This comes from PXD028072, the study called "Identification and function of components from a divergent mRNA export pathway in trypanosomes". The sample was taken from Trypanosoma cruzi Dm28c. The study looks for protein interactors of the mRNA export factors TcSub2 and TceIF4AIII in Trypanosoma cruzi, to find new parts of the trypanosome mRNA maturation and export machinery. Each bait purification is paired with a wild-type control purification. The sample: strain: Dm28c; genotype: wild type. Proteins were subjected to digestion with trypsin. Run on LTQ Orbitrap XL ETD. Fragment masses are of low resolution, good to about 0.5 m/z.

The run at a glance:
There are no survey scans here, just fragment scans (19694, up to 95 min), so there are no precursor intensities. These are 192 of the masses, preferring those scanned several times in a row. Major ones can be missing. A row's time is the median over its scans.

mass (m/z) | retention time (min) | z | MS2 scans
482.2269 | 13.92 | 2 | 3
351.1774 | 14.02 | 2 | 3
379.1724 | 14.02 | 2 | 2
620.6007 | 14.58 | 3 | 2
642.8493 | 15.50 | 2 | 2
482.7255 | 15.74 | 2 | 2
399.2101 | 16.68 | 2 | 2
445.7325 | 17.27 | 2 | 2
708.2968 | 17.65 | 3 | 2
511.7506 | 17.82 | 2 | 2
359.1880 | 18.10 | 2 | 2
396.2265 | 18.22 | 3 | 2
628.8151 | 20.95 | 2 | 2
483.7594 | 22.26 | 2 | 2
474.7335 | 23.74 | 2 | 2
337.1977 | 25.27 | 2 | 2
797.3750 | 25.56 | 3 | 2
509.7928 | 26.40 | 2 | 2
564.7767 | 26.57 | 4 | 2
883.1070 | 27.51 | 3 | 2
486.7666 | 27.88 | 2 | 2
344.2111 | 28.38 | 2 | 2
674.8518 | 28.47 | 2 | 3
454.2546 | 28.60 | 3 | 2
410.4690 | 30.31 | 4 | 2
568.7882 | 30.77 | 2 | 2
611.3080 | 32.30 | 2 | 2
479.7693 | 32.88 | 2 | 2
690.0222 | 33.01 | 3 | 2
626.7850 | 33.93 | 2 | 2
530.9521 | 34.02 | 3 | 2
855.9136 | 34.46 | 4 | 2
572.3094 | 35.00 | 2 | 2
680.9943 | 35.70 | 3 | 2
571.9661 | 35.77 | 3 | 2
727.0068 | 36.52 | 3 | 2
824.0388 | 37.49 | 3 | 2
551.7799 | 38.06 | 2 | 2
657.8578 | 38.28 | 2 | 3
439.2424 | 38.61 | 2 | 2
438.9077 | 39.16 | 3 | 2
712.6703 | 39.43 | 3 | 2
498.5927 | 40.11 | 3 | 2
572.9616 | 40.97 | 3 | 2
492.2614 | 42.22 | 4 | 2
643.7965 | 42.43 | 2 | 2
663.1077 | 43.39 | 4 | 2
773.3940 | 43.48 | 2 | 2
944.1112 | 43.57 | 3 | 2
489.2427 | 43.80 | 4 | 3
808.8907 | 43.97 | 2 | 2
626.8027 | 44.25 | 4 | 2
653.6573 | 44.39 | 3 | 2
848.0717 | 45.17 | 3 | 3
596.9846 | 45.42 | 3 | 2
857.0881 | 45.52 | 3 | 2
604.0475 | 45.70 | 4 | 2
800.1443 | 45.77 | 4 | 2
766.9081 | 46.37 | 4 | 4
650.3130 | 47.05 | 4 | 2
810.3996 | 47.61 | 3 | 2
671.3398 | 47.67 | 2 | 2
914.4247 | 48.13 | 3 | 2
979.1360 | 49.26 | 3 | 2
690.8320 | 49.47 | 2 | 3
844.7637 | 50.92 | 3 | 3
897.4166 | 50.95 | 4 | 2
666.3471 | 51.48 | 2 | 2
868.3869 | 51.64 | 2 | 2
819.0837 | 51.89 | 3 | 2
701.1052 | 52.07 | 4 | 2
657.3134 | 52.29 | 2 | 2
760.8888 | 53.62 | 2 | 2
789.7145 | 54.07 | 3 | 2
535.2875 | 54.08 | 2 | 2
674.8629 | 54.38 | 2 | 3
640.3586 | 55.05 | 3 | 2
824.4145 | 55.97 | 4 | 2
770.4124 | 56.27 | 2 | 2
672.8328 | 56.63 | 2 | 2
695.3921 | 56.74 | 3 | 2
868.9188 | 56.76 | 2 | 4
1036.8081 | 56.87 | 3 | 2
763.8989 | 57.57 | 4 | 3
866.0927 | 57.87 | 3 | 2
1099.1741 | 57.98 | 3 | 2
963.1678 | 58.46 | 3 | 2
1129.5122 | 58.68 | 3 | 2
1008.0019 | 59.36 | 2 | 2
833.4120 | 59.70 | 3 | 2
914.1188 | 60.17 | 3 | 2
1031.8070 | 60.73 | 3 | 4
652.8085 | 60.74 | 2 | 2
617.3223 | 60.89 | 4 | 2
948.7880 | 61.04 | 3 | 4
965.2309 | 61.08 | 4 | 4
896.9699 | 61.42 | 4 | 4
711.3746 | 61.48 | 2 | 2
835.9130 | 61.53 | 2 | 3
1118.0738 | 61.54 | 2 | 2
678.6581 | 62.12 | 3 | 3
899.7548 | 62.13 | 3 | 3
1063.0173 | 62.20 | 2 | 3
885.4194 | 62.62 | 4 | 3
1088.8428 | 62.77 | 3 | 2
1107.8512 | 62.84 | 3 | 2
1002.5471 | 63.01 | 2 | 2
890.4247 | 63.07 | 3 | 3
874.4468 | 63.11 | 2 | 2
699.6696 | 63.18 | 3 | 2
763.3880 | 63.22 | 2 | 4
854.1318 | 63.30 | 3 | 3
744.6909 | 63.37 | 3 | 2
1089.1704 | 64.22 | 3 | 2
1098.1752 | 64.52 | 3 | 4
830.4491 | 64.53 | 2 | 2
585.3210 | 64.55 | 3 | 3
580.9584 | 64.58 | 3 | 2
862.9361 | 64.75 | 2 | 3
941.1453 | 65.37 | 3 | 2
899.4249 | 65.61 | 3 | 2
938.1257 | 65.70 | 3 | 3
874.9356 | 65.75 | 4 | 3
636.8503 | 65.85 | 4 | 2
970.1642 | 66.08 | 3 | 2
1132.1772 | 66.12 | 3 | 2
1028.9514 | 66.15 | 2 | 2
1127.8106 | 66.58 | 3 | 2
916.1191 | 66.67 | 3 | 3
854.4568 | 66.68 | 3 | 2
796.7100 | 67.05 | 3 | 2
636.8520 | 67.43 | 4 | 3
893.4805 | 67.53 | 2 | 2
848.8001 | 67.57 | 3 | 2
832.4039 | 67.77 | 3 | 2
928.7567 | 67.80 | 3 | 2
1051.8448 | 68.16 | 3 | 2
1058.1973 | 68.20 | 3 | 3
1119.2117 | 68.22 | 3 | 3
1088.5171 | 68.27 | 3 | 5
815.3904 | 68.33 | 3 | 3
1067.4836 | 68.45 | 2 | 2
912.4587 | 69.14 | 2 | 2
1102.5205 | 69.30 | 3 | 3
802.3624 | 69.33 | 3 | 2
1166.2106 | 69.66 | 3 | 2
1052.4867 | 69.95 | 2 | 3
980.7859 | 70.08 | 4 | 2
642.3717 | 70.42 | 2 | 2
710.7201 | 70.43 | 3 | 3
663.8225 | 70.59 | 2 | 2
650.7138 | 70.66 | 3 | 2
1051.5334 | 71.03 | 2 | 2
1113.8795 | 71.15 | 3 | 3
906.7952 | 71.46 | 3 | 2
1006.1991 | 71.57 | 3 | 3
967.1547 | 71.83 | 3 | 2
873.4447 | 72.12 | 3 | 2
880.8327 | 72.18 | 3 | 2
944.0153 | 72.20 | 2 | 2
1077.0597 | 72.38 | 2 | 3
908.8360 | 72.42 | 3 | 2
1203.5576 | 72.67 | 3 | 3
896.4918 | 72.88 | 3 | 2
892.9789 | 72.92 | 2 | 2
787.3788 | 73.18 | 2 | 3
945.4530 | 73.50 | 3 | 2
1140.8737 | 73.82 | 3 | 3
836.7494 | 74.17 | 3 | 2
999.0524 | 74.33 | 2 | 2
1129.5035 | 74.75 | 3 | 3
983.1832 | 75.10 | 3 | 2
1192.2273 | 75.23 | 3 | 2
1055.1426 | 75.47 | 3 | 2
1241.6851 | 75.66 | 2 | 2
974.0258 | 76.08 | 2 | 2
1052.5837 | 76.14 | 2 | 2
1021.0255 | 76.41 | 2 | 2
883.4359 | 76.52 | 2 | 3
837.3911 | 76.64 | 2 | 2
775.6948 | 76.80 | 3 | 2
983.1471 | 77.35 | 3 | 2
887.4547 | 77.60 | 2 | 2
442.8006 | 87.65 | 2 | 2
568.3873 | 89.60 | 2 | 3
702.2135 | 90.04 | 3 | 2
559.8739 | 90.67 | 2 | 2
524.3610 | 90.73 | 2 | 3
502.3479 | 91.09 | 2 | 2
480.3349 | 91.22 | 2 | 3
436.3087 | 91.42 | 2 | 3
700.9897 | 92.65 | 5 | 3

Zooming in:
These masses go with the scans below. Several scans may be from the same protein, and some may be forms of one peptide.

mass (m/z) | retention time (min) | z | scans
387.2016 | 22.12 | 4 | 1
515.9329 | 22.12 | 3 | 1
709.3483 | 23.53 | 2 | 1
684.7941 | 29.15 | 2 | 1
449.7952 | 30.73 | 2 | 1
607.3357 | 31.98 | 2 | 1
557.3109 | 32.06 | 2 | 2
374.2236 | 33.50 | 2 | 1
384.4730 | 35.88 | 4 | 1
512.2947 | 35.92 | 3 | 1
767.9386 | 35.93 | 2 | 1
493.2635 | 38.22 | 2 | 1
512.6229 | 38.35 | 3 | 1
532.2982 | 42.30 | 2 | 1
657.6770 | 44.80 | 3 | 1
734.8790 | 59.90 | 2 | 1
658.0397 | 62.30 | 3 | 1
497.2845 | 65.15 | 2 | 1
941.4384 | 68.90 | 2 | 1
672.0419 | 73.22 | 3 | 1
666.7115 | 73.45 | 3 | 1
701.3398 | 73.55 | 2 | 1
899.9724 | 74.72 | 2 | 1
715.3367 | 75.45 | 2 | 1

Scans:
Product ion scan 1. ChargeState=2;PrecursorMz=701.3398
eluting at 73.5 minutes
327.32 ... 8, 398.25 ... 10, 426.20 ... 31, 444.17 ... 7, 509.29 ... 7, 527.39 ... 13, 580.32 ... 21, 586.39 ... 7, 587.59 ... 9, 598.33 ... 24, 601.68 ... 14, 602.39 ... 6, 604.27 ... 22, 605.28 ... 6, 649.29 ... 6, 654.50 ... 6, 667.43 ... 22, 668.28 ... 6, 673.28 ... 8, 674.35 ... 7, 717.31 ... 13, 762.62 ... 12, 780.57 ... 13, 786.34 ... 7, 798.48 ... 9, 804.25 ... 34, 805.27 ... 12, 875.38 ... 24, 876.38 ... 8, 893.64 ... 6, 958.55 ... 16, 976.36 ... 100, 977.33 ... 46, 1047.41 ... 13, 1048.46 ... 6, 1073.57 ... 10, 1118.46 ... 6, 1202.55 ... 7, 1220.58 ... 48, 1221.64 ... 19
Assignment: GLLAATASLC(cam)DFY
Estimated probability: 99%
Competing matches: none
Source protein: Gim5A protein (TCDM_00118, V5BTC6)
Assignments: 976.36 y8+ | 1220.58 b12+ | 977.33 y8+ M+1 | 804.25 y6+ | 426.20 b5+ | 598.33 b7+ | 875.38 y7+ | 604.27 y4+ | 667.43 b8-H2O+ | 580.32 b7-H2O+ | 1221.64 b12+ M+1 | 958.55 b10+ | 780.57 b9-H2O+ | 527.39 b6+ | 1047.41 y9+ | 717.31 y5+ | 805.27 y6+ M+1 | 398.25 a5+ | 1073.57 b11+ | 798.48 b9+ | 876.38 y7+ M+1 | 327.32 a4+ | 1202.55 b12-H2O+ | 509.29 b6-H2O+ | 444.17 y3+ | 786.34 y6-H2O+ | 1048.46 y9+ M+1 | 605.28 y4+ M+1 | 668.28 b8-H2O+ M+1 | 1118.46 y10+

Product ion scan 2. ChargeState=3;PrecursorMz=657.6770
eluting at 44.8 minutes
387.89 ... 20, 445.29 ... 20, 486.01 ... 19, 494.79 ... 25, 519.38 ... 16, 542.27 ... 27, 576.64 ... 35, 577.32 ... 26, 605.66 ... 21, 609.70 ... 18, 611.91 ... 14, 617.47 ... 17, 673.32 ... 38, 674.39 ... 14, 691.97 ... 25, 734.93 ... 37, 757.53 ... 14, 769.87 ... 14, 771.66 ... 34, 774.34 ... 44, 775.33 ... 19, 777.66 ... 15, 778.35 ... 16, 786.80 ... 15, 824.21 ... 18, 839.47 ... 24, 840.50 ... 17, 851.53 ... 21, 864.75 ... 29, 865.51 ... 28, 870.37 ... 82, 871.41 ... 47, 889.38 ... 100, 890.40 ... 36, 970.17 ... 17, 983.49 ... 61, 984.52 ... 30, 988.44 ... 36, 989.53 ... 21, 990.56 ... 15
Assignment: GVLEKDDIIVDTGNAHFK
Estimated probability: 99%
Competing matches: none
Source protein: 6-phosphogluconate dehydrogenase, decarboxylating (TCDM_00158, V5C2V4)
Assignments: 889.38 y8+ | 870.37 b8+ | 983.49 b9+ | 871.41 b8+ M+1 | 774.34 y7+ | 673.32 y6+ | 890.40 y8+ M+1 | 988.44 y9+ | 984.52 b9+ M+1 | 542.27 b10++ or y10-H2O++ | 494.79 y9++ | 839.47 b16++ | 989.53 y9+ M+1 | 851.53 y15++ | 387.89 y7++ | 445.29 y8++ | 775.33 y7+ M+1 | 786.80 y14++ | 674.39 y6+ M+1

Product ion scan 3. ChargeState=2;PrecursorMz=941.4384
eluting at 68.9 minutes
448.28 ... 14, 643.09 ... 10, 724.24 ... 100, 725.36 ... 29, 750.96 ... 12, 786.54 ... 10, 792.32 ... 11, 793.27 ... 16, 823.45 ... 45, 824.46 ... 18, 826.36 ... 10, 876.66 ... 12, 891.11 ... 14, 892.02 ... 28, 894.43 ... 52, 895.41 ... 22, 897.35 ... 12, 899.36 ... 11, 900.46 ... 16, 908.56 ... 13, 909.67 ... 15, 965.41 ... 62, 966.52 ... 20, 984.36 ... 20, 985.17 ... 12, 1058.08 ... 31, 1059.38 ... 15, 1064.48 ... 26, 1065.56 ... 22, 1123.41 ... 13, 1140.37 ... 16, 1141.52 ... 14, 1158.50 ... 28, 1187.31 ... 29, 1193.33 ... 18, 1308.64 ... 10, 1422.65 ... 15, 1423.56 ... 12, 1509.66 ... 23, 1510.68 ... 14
Assignment: AMGLSNDEVAAVFEDWK
Estimated probability: 99%
Competing matches: none
Source protein: 6-phosphogluconate dehydrogenase, decarboxylating (TCDM_00158, V5C2V4)
Assignments: 724.24 y5+ | 965.41 y8+ | 894.43 y7+ | 823.45 y6+ | 725.36 y5+ M+1 | 1158.50 b12+ | 1064.48 y9+ | 1509.66 y13+ | 895.41 y7+ M+1 | 1065.56 y9+ M+1 | 966.52 y8+ M+1 | 824.46 y6+ M+1 | 1422.65 y12+ | 1059.38 b11+ | 1510.68 y13+ M+1 | 448.28 y3+ | 1423.56 y12+ M+1 | 899.36 b9-H2O+ | 1308.64 y11+

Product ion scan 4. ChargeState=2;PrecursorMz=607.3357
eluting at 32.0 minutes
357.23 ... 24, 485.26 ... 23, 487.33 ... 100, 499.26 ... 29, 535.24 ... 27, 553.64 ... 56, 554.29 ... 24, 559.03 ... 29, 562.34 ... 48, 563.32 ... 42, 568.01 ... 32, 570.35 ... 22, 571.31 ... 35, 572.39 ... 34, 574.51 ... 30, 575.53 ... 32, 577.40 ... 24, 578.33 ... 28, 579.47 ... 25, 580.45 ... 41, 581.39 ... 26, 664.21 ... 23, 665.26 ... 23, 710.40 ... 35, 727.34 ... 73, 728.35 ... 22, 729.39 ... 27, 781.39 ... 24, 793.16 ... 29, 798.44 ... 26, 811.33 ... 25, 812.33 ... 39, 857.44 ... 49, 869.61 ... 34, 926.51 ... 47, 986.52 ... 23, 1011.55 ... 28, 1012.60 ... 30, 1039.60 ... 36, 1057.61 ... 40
Assignment: RAEQLEAAGLR
Estimated probability: 99%
Competing matches: none
Source protein: 6-phosphogluconate dehydrogenase, decarboxylating (TCDM_00158, V5C2V4)
Assignments: 487.33 y5+ | 727.34 b6+ | 857.44 y8+ | 926.51 b9+ | 1057.61 y10+ | 1039.60 b10+ | 710.40 b6-NH3+ | 869.61 b8+ | 1011.55 a10+ | 729.39 y7+ | 798.44 b7+ | 781.39 b7-NH3+ | 357.23 b3+ | 485.26 b4+ | 986.52 y9+ | 570.35 a5+ | 728.35 b6+ M+1

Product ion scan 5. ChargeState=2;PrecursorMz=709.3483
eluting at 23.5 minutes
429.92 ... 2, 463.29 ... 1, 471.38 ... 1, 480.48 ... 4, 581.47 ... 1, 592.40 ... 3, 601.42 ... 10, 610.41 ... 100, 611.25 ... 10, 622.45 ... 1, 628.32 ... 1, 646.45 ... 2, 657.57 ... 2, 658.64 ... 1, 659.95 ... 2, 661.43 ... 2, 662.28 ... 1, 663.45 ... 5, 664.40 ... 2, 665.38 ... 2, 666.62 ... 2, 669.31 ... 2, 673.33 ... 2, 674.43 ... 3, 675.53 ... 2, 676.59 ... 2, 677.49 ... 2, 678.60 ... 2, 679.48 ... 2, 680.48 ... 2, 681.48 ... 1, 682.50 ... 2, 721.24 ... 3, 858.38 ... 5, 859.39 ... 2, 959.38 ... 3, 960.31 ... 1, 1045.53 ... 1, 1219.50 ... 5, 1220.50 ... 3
Assignment: VVPYTHEEC(cam)KR
Estimated probability: 99%
Competing matches: none
Source protein: Gim5A protein (TCDM_00118, V5BTC6)
Assignments: 610.41 y9++ | 601.42 y9-H2O++ | 858.38 y6+ | 1219.50 y9+ | 1220.50 y9+ M+1 | 959.38 y7+ | 592.40 y4+ | 721.24 y5+ | 859.39 y6+ M+1 | 669.31 a6+ | 960.31 y7+ M+1

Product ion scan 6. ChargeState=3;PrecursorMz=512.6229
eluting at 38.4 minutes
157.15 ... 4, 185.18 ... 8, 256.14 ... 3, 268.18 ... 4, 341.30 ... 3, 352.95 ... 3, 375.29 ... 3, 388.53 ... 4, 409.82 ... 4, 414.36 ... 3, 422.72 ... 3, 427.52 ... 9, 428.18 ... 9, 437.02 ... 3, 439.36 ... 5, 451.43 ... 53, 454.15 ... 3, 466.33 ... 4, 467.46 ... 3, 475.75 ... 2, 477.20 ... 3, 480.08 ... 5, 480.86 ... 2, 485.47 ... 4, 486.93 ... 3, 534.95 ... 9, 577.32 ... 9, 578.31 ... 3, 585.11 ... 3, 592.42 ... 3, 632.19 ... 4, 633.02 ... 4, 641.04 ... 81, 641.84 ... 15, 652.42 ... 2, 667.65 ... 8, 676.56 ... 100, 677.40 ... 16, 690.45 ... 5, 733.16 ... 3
Assignment: AIAPN(deam)KLHLSDTVR
Estimated probability: 95%
Competing matches: none
Source protein: Gim5A protein (TCDM_00118, V5BTC6)
Assignments: 676.56 y12++ | 641.04 y11++ | 451.43 y12+++ | 577.32 y5+ | 534.95 y9++ | 185.18 b2+ | 690.45 y6+ | 414.36 y7++ | 375.29 y3+ | 733.16 y13++ | 592.42 y10++

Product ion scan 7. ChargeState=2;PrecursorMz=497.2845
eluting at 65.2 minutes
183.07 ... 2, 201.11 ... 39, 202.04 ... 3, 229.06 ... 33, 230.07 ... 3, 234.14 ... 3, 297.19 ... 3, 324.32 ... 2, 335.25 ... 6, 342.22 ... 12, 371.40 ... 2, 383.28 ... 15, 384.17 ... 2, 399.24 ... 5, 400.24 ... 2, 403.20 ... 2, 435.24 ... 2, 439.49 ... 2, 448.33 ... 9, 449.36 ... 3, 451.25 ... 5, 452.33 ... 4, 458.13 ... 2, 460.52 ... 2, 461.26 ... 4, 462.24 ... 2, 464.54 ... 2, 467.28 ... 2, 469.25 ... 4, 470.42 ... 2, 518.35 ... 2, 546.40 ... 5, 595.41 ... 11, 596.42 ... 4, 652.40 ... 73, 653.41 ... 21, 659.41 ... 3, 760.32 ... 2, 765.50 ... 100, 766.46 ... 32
Assignment: DILGFITSK
Estimated probability: 99%
Competing matches: none
Source protein: 6-phosphogluconate dehydrogenase, decarboxylating (TCDM_00158, V5C2V4)
Assignments: 765.50 y7+ | 652.40 y6+ | 201.11 a2+ | 229.06 b2+ | 766.46 y7+ M+1 | 653.41 y6+ M+1 | 383.28 y7++ | 342.22 b3+ | 595.41 y5+ | 448.33 y4+ | 335.25 y3+ | 399.24 b4+ | 546.40 b5+ | 596.42 y5+ M+1 | 659.41 b6+ | 234.14 y2+ | 449.36 y4+ M+1 | 760.32 b7+ | 400.24 b4+ M+1

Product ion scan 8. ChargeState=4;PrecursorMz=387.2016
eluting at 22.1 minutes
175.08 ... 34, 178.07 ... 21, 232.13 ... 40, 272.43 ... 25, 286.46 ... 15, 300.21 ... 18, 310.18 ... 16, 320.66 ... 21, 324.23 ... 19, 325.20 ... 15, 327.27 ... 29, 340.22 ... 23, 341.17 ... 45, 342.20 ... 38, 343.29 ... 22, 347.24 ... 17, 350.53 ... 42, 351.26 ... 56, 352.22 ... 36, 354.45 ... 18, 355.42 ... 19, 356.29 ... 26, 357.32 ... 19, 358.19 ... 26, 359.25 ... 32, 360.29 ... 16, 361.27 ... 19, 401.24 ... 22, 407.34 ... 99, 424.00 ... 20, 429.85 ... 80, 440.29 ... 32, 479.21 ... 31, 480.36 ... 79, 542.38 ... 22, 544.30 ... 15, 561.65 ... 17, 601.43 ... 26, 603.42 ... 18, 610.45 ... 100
Assignment: KVVPYTHEEC(cam)KR
Estimated probability: 99%
Competing matches: none
Source protein: Gim5A protein (TCDM_00118, V5BTC6)
Assignments: 610.45 y9++ | 407.34 y9+++ or b4-NH3+ | 429.85 y6++ | 480.36 y7++ | 232.13 y3++ | 175.08 y1+ | 440.29 y10+++ | 327.27 b3+ | 542.38 b9++ | 361.27 y5++ | 561.65 y8++ | 310.18 b3-NH3+

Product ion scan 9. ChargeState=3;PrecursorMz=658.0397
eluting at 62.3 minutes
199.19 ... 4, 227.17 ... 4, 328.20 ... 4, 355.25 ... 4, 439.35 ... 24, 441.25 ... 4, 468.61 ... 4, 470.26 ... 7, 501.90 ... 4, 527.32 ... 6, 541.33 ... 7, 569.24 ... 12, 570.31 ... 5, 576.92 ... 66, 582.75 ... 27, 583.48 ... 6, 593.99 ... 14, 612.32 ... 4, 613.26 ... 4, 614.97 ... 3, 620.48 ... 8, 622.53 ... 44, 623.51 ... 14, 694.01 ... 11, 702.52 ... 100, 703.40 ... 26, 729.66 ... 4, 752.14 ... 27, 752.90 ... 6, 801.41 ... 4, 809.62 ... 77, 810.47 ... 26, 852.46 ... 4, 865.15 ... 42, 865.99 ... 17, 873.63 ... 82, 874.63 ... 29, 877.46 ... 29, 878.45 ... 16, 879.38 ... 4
Assignment: LLQDVC(cam)GPLVPLHELIR
Estimated probability: 90%
Competing matches: none
Source protein: Gim5A protein (TCDM_00118, V5BTC6)
Assignments: 702.52 y12++ | 873.63 y15++ | 809.62 y14++ | 622.53 y11++ | 877.46 y7+ | 582.75 y15+++ | 752.14 y13++ | 439.35 y7++ | 878.45 y7+ M+1 | 593.99 y10++ | 569.24 b5+ | 620.48 y16+++ | 541.33 a5+ | 470.26 b4+ | 570.31 b5+ M+1 | 227.17 b2+ | 355.25 b3+ | 199.19 a2+

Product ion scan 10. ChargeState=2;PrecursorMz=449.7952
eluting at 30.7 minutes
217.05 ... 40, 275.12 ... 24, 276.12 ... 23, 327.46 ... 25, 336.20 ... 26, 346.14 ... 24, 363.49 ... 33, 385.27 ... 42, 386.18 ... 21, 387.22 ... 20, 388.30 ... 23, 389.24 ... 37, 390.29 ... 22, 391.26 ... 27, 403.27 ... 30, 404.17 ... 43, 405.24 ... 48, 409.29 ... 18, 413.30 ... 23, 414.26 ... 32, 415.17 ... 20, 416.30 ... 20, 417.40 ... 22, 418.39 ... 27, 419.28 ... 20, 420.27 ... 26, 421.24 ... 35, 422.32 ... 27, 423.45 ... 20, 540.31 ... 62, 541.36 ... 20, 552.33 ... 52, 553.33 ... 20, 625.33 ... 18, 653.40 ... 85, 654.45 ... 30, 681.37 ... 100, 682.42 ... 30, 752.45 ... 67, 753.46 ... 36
Assignment: RAVVNLVK
Estimated probability: 70%
Competing matches: none
Source protein: Gim5A protein (TCDM_00118, V5BTC6), if the peptide is right
Assignments: 653.40 b6+ | 752.45 b7+ | 540.31 b5+ | 753.46 b7+ M+1 | 654.45 b6+ M+1 | 336.20 y6++ | 541.36 b5+ M+1 | 409.29 b4-NH3+

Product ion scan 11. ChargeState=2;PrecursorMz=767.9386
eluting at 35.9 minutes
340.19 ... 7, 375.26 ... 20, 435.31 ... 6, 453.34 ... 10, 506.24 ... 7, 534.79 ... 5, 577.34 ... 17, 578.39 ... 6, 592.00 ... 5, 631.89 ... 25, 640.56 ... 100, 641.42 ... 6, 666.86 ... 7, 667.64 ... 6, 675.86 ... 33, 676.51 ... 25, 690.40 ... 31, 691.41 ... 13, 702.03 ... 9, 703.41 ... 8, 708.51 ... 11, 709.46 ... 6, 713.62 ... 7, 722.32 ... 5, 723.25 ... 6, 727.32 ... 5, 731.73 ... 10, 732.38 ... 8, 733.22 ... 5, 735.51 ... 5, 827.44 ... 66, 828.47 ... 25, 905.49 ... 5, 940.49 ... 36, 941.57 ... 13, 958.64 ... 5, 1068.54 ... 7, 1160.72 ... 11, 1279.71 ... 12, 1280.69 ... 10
Relative to scan 6, the neutral mass is about 0.98 Da lighter. Recurring here: that scan's y3+, y6+, y9++, y10++ and y11++.
Assignment: AIAPNKLHLSDTVR
Estimated probability: 99%
Competing matches: none
Source protein: Gim5A protein (TCDM_00118, V5BTC6)
Assignments: 640.56 y11++ | 827.44 y7+ | 940.49 y8+ | 675.86 y12++ | 690.40 y6+ | 375.26 y3+ | 577.34 y5+ or b6-H2O+ | 1279.71 y11+ | 708.51 b7+ | 1160.72 b11+ | 1280.69 y11+ M+1 | 732.38 y13++ | 1068.54 y9+ | 666.86 y12-H2O++ | 709.46 b7+ M+1 | 592.00 y10++ | 534.79 y9++ | 958.64 b9+

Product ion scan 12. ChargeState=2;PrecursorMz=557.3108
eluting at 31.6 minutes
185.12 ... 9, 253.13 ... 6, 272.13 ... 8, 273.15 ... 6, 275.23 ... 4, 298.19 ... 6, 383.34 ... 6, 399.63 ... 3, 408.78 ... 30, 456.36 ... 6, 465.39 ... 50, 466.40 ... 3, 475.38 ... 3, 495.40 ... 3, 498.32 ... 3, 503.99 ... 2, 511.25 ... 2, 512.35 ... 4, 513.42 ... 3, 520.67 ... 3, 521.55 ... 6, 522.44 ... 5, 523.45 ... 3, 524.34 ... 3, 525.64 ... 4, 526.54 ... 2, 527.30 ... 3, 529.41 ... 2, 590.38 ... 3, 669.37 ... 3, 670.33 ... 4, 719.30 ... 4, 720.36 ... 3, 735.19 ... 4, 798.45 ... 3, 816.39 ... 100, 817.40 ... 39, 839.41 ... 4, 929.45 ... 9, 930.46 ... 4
Assignment: ALLPEDAEKK
Estimated probability: 99%
Competing matches: none
Source protein: Gim5A protein (TCDM_00118, V5BTC6)
Assignments: 816.39 y7+ | 465.39 y8++ | 817.40 y7+ M+1 | 408.78 y7++ | 185.12 b2+ | 929.45 y8+ | 298.19 b3+ | 275.23 y2+ | 930.46 y8+ M+1 | 719.30 y6+ | 839.41 b8+ | 524.34 b5+ | 590.38 y5+ | 798.45 y7-H2O+

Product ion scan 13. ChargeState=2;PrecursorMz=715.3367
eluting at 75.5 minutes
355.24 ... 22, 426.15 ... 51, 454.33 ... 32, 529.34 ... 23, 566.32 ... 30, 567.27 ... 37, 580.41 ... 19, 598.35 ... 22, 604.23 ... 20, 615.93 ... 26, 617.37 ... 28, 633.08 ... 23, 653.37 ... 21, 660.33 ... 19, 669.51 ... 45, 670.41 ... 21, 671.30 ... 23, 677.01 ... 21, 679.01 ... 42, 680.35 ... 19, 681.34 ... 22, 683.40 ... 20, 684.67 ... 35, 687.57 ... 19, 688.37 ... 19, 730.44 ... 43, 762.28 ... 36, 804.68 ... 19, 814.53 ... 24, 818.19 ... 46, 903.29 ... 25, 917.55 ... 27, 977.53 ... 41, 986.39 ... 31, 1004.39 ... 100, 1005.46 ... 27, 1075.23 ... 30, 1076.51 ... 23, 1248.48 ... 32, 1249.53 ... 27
Against scan 1, the neutral mass is about 27.99 Da heavier. The peaks in common include that scan's b5+, b7+ and y4+. Moved by the same mass: that scan's b10+ to 986.39, b12+ to 1248.48, y7+ to 903.29, y8+ to 1004.39, y9+ to 1075.23.
Assignment: GLLAATAS(fo)LC(cam)DFY
Estimated probability: 85%
Competing matches: none
Source protein: Gim5A protein (TCDM_00118, V5BTC6)
Assignments: 1004.39 y8+ | 426.15 b5+ | 1248.48 b12+ | 986.39 b10+ | 1075.23 y9+ | 1005.46 y8+ M+1 | 1249.53 b12+ M+1 | 903.29 y7+ | 598.35 b7+ | 355.24 b4+ | 604.23 y4+

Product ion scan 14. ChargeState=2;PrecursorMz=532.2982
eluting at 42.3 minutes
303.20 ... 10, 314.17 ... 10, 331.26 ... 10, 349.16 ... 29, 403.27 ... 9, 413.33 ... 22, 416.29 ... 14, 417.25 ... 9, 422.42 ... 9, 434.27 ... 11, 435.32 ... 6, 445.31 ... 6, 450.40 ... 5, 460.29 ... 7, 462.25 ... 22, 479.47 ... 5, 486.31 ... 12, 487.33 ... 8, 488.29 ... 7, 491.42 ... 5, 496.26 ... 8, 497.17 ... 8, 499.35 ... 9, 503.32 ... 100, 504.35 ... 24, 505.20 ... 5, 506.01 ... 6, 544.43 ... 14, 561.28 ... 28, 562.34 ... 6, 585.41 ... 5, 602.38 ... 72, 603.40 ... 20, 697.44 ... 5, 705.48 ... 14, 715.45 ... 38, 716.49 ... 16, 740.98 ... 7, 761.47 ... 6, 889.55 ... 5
Assignment: YGQLVSLQR
Estimated probability: 99%
Competing matches: none
Source protein: 6-phosphogluconate dehydrogenase, decarboxylating (TCDM_00158, V5C2V4)
Assignments: 503.32 y4+ | 602.38 y5+ | 715.45 y6+ | 349.16 b3+ | 561.28 b5+ | 504.35 y4+ M+1 | 462.25 b4+ | 603.40 y5+ M+1 | 716.49 y6+ M+1 | 416.29 y3+ | 486.31 y4-NH3+ | 434.27 a4+ | 331.26 b3-H2O+ | 303.20 y2+ | 422.42 y7++ | 445.31 b4-NH3+ | 562.34 b5+ M+1 | 761.47 b7+ | 889.55 b8+ | 697.44 y6-H2O+ | 585.41 y5-NH3+

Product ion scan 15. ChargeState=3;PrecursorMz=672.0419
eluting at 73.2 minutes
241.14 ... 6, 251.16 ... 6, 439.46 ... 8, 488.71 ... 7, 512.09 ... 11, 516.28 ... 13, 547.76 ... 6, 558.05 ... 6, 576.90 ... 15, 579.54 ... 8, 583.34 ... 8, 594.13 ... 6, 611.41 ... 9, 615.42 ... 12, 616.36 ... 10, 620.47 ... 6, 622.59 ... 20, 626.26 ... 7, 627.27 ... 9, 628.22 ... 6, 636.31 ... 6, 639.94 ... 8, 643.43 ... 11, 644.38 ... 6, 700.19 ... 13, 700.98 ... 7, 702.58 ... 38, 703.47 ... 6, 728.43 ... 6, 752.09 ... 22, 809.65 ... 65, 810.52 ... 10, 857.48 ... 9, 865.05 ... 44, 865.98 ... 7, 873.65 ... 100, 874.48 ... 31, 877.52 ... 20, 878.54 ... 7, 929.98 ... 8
Relative to scan 9, the neutral mass is about 42.01 Da heavier. The peaks in common include scan 9's y7+, y7++, y11++, y12++, y13++, y14++, y15++ and y16+++. Moved by the same mass: that scan's b4+ to 512.09, b5+ to 611.41.
Assignment: (ac)-LLQDVC(cam)GPLVPLHELIR
Estimated probability: 75%
Competing matches: none
Source protein: Gim5A protein (TCDM_00118, V5BTC6), if the peptide is right
Assignments: 873.65 y15++ | 809.65 y14++ | 702.58 y12++ | 752.09 y13++ | 877.52 y7+ | 622.59 y11++ | 512.09 b4+ | 611.41 b5+ | 439.46 y7++ | 929.98 y16++ | 878.54 y7+ M+1 | 488.71 y8++ | 620.47 y16+++ | 241.14 a2+ | 251.16 b2-H2O+

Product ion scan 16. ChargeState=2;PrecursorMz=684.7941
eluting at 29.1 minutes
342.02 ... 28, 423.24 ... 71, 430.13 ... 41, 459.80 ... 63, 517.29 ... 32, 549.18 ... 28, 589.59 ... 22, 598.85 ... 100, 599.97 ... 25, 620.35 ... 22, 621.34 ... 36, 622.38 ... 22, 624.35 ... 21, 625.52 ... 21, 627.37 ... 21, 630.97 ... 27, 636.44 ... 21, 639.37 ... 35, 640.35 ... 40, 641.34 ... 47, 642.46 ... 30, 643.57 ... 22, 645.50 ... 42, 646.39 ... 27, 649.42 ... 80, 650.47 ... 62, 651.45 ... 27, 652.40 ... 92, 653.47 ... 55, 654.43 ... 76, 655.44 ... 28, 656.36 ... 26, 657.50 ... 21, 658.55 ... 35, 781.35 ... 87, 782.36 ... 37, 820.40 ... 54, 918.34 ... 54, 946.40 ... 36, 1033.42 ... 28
Assignment: ATYDHENDTFR
Estimated probability: 99%
Competing matches: none
Source protein: ER lumen protein-retaining receptor (C3747_10g212, A0A2V2XF17)
Assignments: 598.85 y9++ | 652.40 y5+ | 781.35 y6+ | 649.42 y10++ | 423.24 y3+ | 459.80 y7++ | 918.34 y7+ | 782.36 y6+ M+1 | 946.40 b8+ | 517.29 y8++ | 1033.42 y8+

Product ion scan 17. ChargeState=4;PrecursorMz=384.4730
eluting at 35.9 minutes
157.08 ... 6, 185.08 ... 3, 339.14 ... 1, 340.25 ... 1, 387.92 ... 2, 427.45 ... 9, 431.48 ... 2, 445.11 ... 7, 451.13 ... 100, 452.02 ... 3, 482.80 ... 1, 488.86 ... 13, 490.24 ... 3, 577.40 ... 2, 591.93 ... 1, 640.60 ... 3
Compared with scan 6, the neutral mass is about 0.98 Da lighter. Shared peaks include scan 6's b2+, y11++ and y12+++.
Assignment: AIAPNKLHLSDTVR
Estimated probability: 99%
Competing matches: none
Source protein: Gim5A protein (TCDM_00118, V5BTC6)
Assignments: 451.13 y12+++ | 488.86 y13+++ | 427.45 y11+++ | 185.08 b2+ | 490.24 y4+ | 640.60 y11++

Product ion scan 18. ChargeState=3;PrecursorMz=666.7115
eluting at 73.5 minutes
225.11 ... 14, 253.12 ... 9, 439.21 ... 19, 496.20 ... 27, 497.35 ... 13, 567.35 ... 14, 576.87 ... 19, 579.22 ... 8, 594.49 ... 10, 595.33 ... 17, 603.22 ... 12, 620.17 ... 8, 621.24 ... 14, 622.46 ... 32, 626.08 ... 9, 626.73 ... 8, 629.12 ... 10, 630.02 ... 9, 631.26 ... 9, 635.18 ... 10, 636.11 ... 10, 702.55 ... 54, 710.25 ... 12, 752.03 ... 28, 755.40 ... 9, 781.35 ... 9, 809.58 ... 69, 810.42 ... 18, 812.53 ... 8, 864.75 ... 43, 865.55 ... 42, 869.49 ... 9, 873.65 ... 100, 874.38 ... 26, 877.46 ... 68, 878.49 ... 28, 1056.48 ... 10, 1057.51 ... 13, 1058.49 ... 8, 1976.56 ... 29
Assignment: (+26)-LLQDVC(cam)GPLVPLHELIR
Estimated probability: 35%
Competing matches: none
Source protein: Gim5A protein (TCDM_00118, V5BTC6), if the peptide is right
Assignments: 873.65 y15++ | 809.58 y14++ | 877.46 y7+ | 702.55 y12++ | 622.46 y11++ | 752.03 y13++ | 878.49 y7+ M+1 | 496.20 b4+ | 439.21 y7++ | 595.33 b5+ | 225.11 a2+ | 567.35 a5+ | 253.12 b2+ | 755.40 b6+ | 620.17 y16+++ | 812.53 b7+

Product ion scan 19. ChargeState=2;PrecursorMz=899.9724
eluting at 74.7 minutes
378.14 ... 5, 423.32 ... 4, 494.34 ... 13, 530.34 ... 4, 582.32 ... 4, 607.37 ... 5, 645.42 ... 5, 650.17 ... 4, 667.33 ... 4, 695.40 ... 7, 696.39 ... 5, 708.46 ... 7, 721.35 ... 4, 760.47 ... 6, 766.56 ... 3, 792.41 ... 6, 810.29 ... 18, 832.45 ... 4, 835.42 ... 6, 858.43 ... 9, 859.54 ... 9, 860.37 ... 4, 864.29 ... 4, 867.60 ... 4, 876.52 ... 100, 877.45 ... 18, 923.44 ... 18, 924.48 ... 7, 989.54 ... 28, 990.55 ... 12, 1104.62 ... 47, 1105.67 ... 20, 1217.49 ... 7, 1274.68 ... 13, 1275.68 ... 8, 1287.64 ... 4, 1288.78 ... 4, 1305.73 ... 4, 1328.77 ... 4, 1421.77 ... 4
Assignment: VYDFGLDLPATIATFR
Estimated probability: 99%
Competing matches: none
Source protein: 6-phosphogluconate dehydrogenase, decarboxylating (TCDM_00158, V5C2V4)
Assignments: 876.52 y8+ | 1104.62 y10+ | 989.54 y9+ | 1105.67 y10+ M+1 | 923.44 b8+ | 877.45 y8+ M+1 | 810.29 b7+ | 1274.68 y12+ | 494.34 y4+ | 990.55 y9+ M+1 | 859.54 y8-NH3+ | 858.43 y8-H2O+ | 1275.68 y12+ M+1 | 924.48 b8+ M+1 | 708.46 y6+ | 695.40 b6+ | 792.41 b7-H2O+ | 607.37 y5+ | 378.14 b3+ | 667.33 a6+ | 860.37 y8-NH3+ M+1 | 423.32 y3+ | 1421.77 y13+ | 582.32 b5+ | 1305.73 b12+ | 1287.64 b12-H2O+ | 1288.78 b12-H2O+ M+1

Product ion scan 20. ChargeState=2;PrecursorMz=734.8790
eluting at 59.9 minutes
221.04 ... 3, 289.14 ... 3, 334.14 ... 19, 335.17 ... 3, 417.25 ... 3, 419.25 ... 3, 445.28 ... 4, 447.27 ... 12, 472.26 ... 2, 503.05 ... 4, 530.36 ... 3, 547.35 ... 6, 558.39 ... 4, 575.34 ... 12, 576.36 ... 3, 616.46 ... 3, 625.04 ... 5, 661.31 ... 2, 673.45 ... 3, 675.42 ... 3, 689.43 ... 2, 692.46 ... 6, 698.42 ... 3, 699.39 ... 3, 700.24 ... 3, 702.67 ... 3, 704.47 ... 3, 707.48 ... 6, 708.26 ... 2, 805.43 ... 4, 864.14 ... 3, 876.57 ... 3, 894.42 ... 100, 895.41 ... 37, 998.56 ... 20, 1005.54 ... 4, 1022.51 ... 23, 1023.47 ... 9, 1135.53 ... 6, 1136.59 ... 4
Assignment: GYLLQPMTEAFAK
Estimated probability: 90%
Competing matches: none
Source protein: 6-phosphogluconate dehydrogenase, decarboxylating (TCDM_00158, V5C2V4)
Assignments: 894.42 y8+ | 895.41 y8+ M+1 | 1022.51 y9+ | 334.14 b3+ | 575.34 b5+ | 447.27 b4+ | 1023.47 y9+ M+1 | 1135.53 y10+ | 625.04 y11++ | 558.39 b5-NH3+ | 1136.59 y10+ M+1 | 221.04 b2+ | 576.36 b5+ M+1

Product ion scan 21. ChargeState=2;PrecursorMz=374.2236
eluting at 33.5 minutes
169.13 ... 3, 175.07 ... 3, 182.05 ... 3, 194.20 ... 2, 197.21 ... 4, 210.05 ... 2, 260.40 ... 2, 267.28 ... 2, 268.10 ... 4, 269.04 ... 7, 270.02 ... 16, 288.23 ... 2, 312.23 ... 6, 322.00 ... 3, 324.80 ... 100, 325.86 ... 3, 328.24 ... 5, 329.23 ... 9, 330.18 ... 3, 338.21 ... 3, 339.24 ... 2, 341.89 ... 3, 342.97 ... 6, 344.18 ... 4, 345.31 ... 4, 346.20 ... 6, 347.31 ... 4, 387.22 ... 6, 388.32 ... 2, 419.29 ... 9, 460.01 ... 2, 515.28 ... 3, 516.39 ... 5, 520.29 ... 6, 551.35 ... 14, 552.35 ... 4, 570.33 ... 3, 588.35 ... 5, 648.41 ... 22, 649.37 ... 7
Assignment: not identified

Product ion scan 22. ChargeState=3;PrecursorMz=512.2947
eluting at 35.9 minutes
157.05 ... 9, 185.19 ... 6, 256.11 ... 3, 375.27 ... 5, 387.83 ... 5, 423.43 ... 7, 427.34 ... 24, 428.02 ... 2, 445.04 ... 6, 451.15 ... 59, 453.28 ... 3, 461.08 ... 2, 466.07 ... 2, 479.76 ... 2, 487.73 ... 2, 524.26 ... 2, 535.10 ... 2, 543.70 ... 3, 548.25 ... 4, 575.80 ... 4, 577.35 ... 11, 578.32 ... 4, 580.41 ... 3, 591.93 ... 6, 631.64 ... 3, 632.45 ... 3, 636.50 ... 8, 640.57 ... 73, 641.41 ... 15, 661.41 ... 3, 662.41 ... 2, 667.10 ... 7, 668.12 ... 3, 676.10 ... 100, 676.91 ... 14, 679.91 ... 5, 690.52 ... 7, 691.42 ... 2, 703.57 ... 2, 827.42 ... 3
The same neutral mass as scan 11, in a different charge state and at about the same time. Recurring here: scan 11's y3+, y7+, y10++, y11++ and y12++.
Assignment: AIAPNKLHLSDTVR
Estimated probability: 99%
Competing matches: none
Source protein: Gim5A protein (TCDM_00118, V5BTC6)
Assignments: 676.10 y12++ | 640.57 y11++ | 451.15 y12+++ | 427.34 y11+++ | 577.35 y5+ | 157.05 y1-H2O+ or a2+ | 423.43 b8++ | 591.93 y10++ | 185.19 b2+ | 375.27 y3+ | 827.42 y7+ | 256.11 b3+ | 479.76 b9++

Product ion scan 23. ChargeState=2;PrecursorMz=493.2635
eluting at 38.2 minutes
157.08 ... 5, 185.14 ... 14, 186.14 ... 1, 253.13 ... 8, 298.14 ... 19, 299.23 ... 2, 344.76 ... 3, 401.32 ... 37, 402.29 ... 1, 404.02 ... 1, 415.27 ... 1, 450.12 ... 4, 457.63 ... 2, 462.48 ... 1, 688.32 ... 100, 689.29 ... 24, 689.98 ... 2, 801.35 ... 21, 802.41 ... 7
Compared with scan 12, the neutral mass is about 128.09 Da lighter. Shared peaks include that scan's b2+ and b3+. Shifted by that mass, divided by the ion's charge: that scan's y7+ to 688.32 (y6+ here), y7++ to 344.76 (y6++ here), y8+ to 801.35 (y7+ here), y8++ to 401.32 (y7++ here).
Assignment: ALLPEDAEK
Estimated probability: 99%
Competing matches: none
Source protein: Gim5A protein (TCDM_00118, V5BTC6)
Assignments: 688.32 y6+ | 401.32 y7++ | 689.29 y6+ M+1 | 801.35 y7+ | 298.14 b3+ | 185.14 b2+ | 802.41 y7+ M+1 | 157.08 a2+ | 344.76 y6++

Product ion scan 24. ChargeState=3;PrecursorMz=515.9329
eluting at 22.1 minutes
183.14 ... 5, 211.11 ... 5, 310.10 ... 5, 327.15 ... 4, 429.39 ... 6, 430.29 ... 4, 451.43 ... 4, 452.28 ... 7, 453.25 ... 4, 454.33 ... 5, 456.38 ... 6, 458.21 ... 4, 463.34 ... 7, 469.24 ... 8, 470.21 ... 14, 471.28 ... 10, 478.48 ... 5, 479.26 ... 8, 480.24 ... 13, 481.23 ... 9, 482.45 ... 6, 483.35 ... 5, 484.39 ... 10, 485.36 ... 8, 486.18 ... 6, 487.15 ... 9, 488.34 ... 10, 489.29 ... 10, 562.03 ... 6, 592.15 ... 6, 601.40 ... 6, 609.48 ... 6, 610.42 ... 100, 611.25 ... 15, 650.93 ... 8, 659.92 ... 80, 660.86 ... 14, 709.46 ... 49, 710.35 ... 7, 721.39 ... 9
The same neutral mass as scan 8, in a different charge state and at about the same time. The peaks in common include scan 8's b3+, y7++, y8++ and y9++.
Assignment: KVVPYTHEEC(cam)KR
Estimated probability: 99%
Competing matches: none
Source protein: Gim5A protein (TCDM_00118, V5BTC6)
Assignments: 610.42 y9++ | 659.92 y10++ | 709.46 y11++ | 480.24 y7++ | 721.39 y5+ | 469.24 b8-NH3++ or b8-H2O++ | 463.34 y3+ | 592.15 y4+ | 562.03 y8++ | 211.11 b2-NH3+ | 327.15 b3+

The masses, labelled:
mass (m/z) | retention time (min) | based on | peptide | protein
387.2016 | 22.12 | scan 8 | KVVPYTHEEC(cam)KR | Gim5A protein (V5BTC6)
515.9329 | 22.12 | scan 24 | KVVPYTHEEC(cam)KR | Gim5A protein (V5BTC6)
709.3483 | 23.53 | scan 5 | VVPYTHEEC(cam)KR | Gim5A protein (V5BTC6)
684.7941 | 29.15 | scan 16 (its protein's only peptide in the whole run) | ATYDHENDTFR | ER lumen protein-retaining receptor (A0A2V2XF17) (rests on one peptide)
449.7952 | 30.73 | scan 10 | RAVVNLVK (uncertain) | Gim5A protein (V5BTC6), if the peptide is right
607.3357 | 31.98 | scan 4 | RAEQLEAAGLR | 6-phosphogluconate dehydrogenase, decarboxylating (V5C2V4)
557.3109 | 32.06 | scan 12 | ALLPEDAEKK | Gim5A protein (V5BTC6)
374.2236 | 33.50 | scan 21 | unlabelled | -
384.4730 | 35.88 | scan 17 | AIAPNKLHLSDTVR | Gim5A protein (V5BTC6)
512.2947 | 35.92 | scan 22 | AIAPNKLHLSDTVR | Gim5A protein (V5BTC6)
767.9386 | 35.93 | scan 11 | AIAPNKLHLSDTVR | Gim5A protein (V5BTC6)
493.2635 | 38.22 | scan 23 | ALLPEDAEK | Gim5A protein (V5BTC6)
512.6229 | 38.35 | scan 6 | AIAPN(deam)KLHLSDTVR | Gim5A protein (V5BTC6)
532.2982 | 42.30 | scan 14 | YGQLVSLQR | 6-phosphogluconate dehydrogenase, decarboxylating (V5C2V4)
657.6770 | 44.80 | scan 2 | GVLEKDDIIVDTGNAHFK | 6-phosphogluconate dehydrogenase, decarboxylating (V5C2V4)
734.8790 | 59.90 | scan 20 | GYLLQPMTEAFAK | 6-phosphogluconate dehydrogenase, decarboxylating (V5C2V4)
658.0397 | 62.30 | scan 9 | LLQDVC(cam)GPLVPLHELIR | Gim5A protein (V5BTC6)
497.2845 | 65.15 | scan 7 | DILGFITSK | 6-phosphogluconate dehydrogenase, decarboxylating (V5C2V4)
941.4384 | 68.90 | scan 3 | AMGLSNDEVAAVFEDWK | 6-phosphogluconate dehydrogenase, decarboxylating (V5C2V4)
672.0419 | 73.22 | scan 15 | (ac)-LLQDVC(cam)GPLVPLHELIR (uncertain) | Gim5A protein (V5BTC6), if the peptide is right
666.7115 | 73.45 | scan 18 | (+26)-LLQDVC(cam)GPLVPLHELIR (only a guess) | Gim5A protein (V5BTC6), if the peptide is right
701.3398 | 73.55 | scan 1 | GLLAATASLC(cam)DFY | Gim5A protein (V5BTC6)
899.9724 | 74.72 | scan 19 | VYDFGLDLPATIATFR | 6-phosphogluconate dehydrogenase, decarboxylating (V5C2V4)
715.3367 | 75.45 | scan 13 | GLLAATAS(fo)LC(cam)DFY | Gim5A protein (V5BTC6)

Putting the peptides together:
- Scans 1, 5, 6, 8, 9, 11, 12, 13, 17, 22, 23 and 24: 7 peptides of Gim5A protein (TCDM_00118, V5BTC6). These scans cover residues 155-175 and 201-244 of its 244 residues. Scans 10, 15 and 18 may belong here too.
- Scans 2, 3, 4, 7, 14, 19 and 20: 7 peptides of 6-phosphogluconate dehydrogenase, decarboxylating (TCDM_00158, V5C2V4). These scans cover residues 90-107, 112-122, 207-223, 353-368, 375-387, 411-419 and 444-452 of its 477 residues.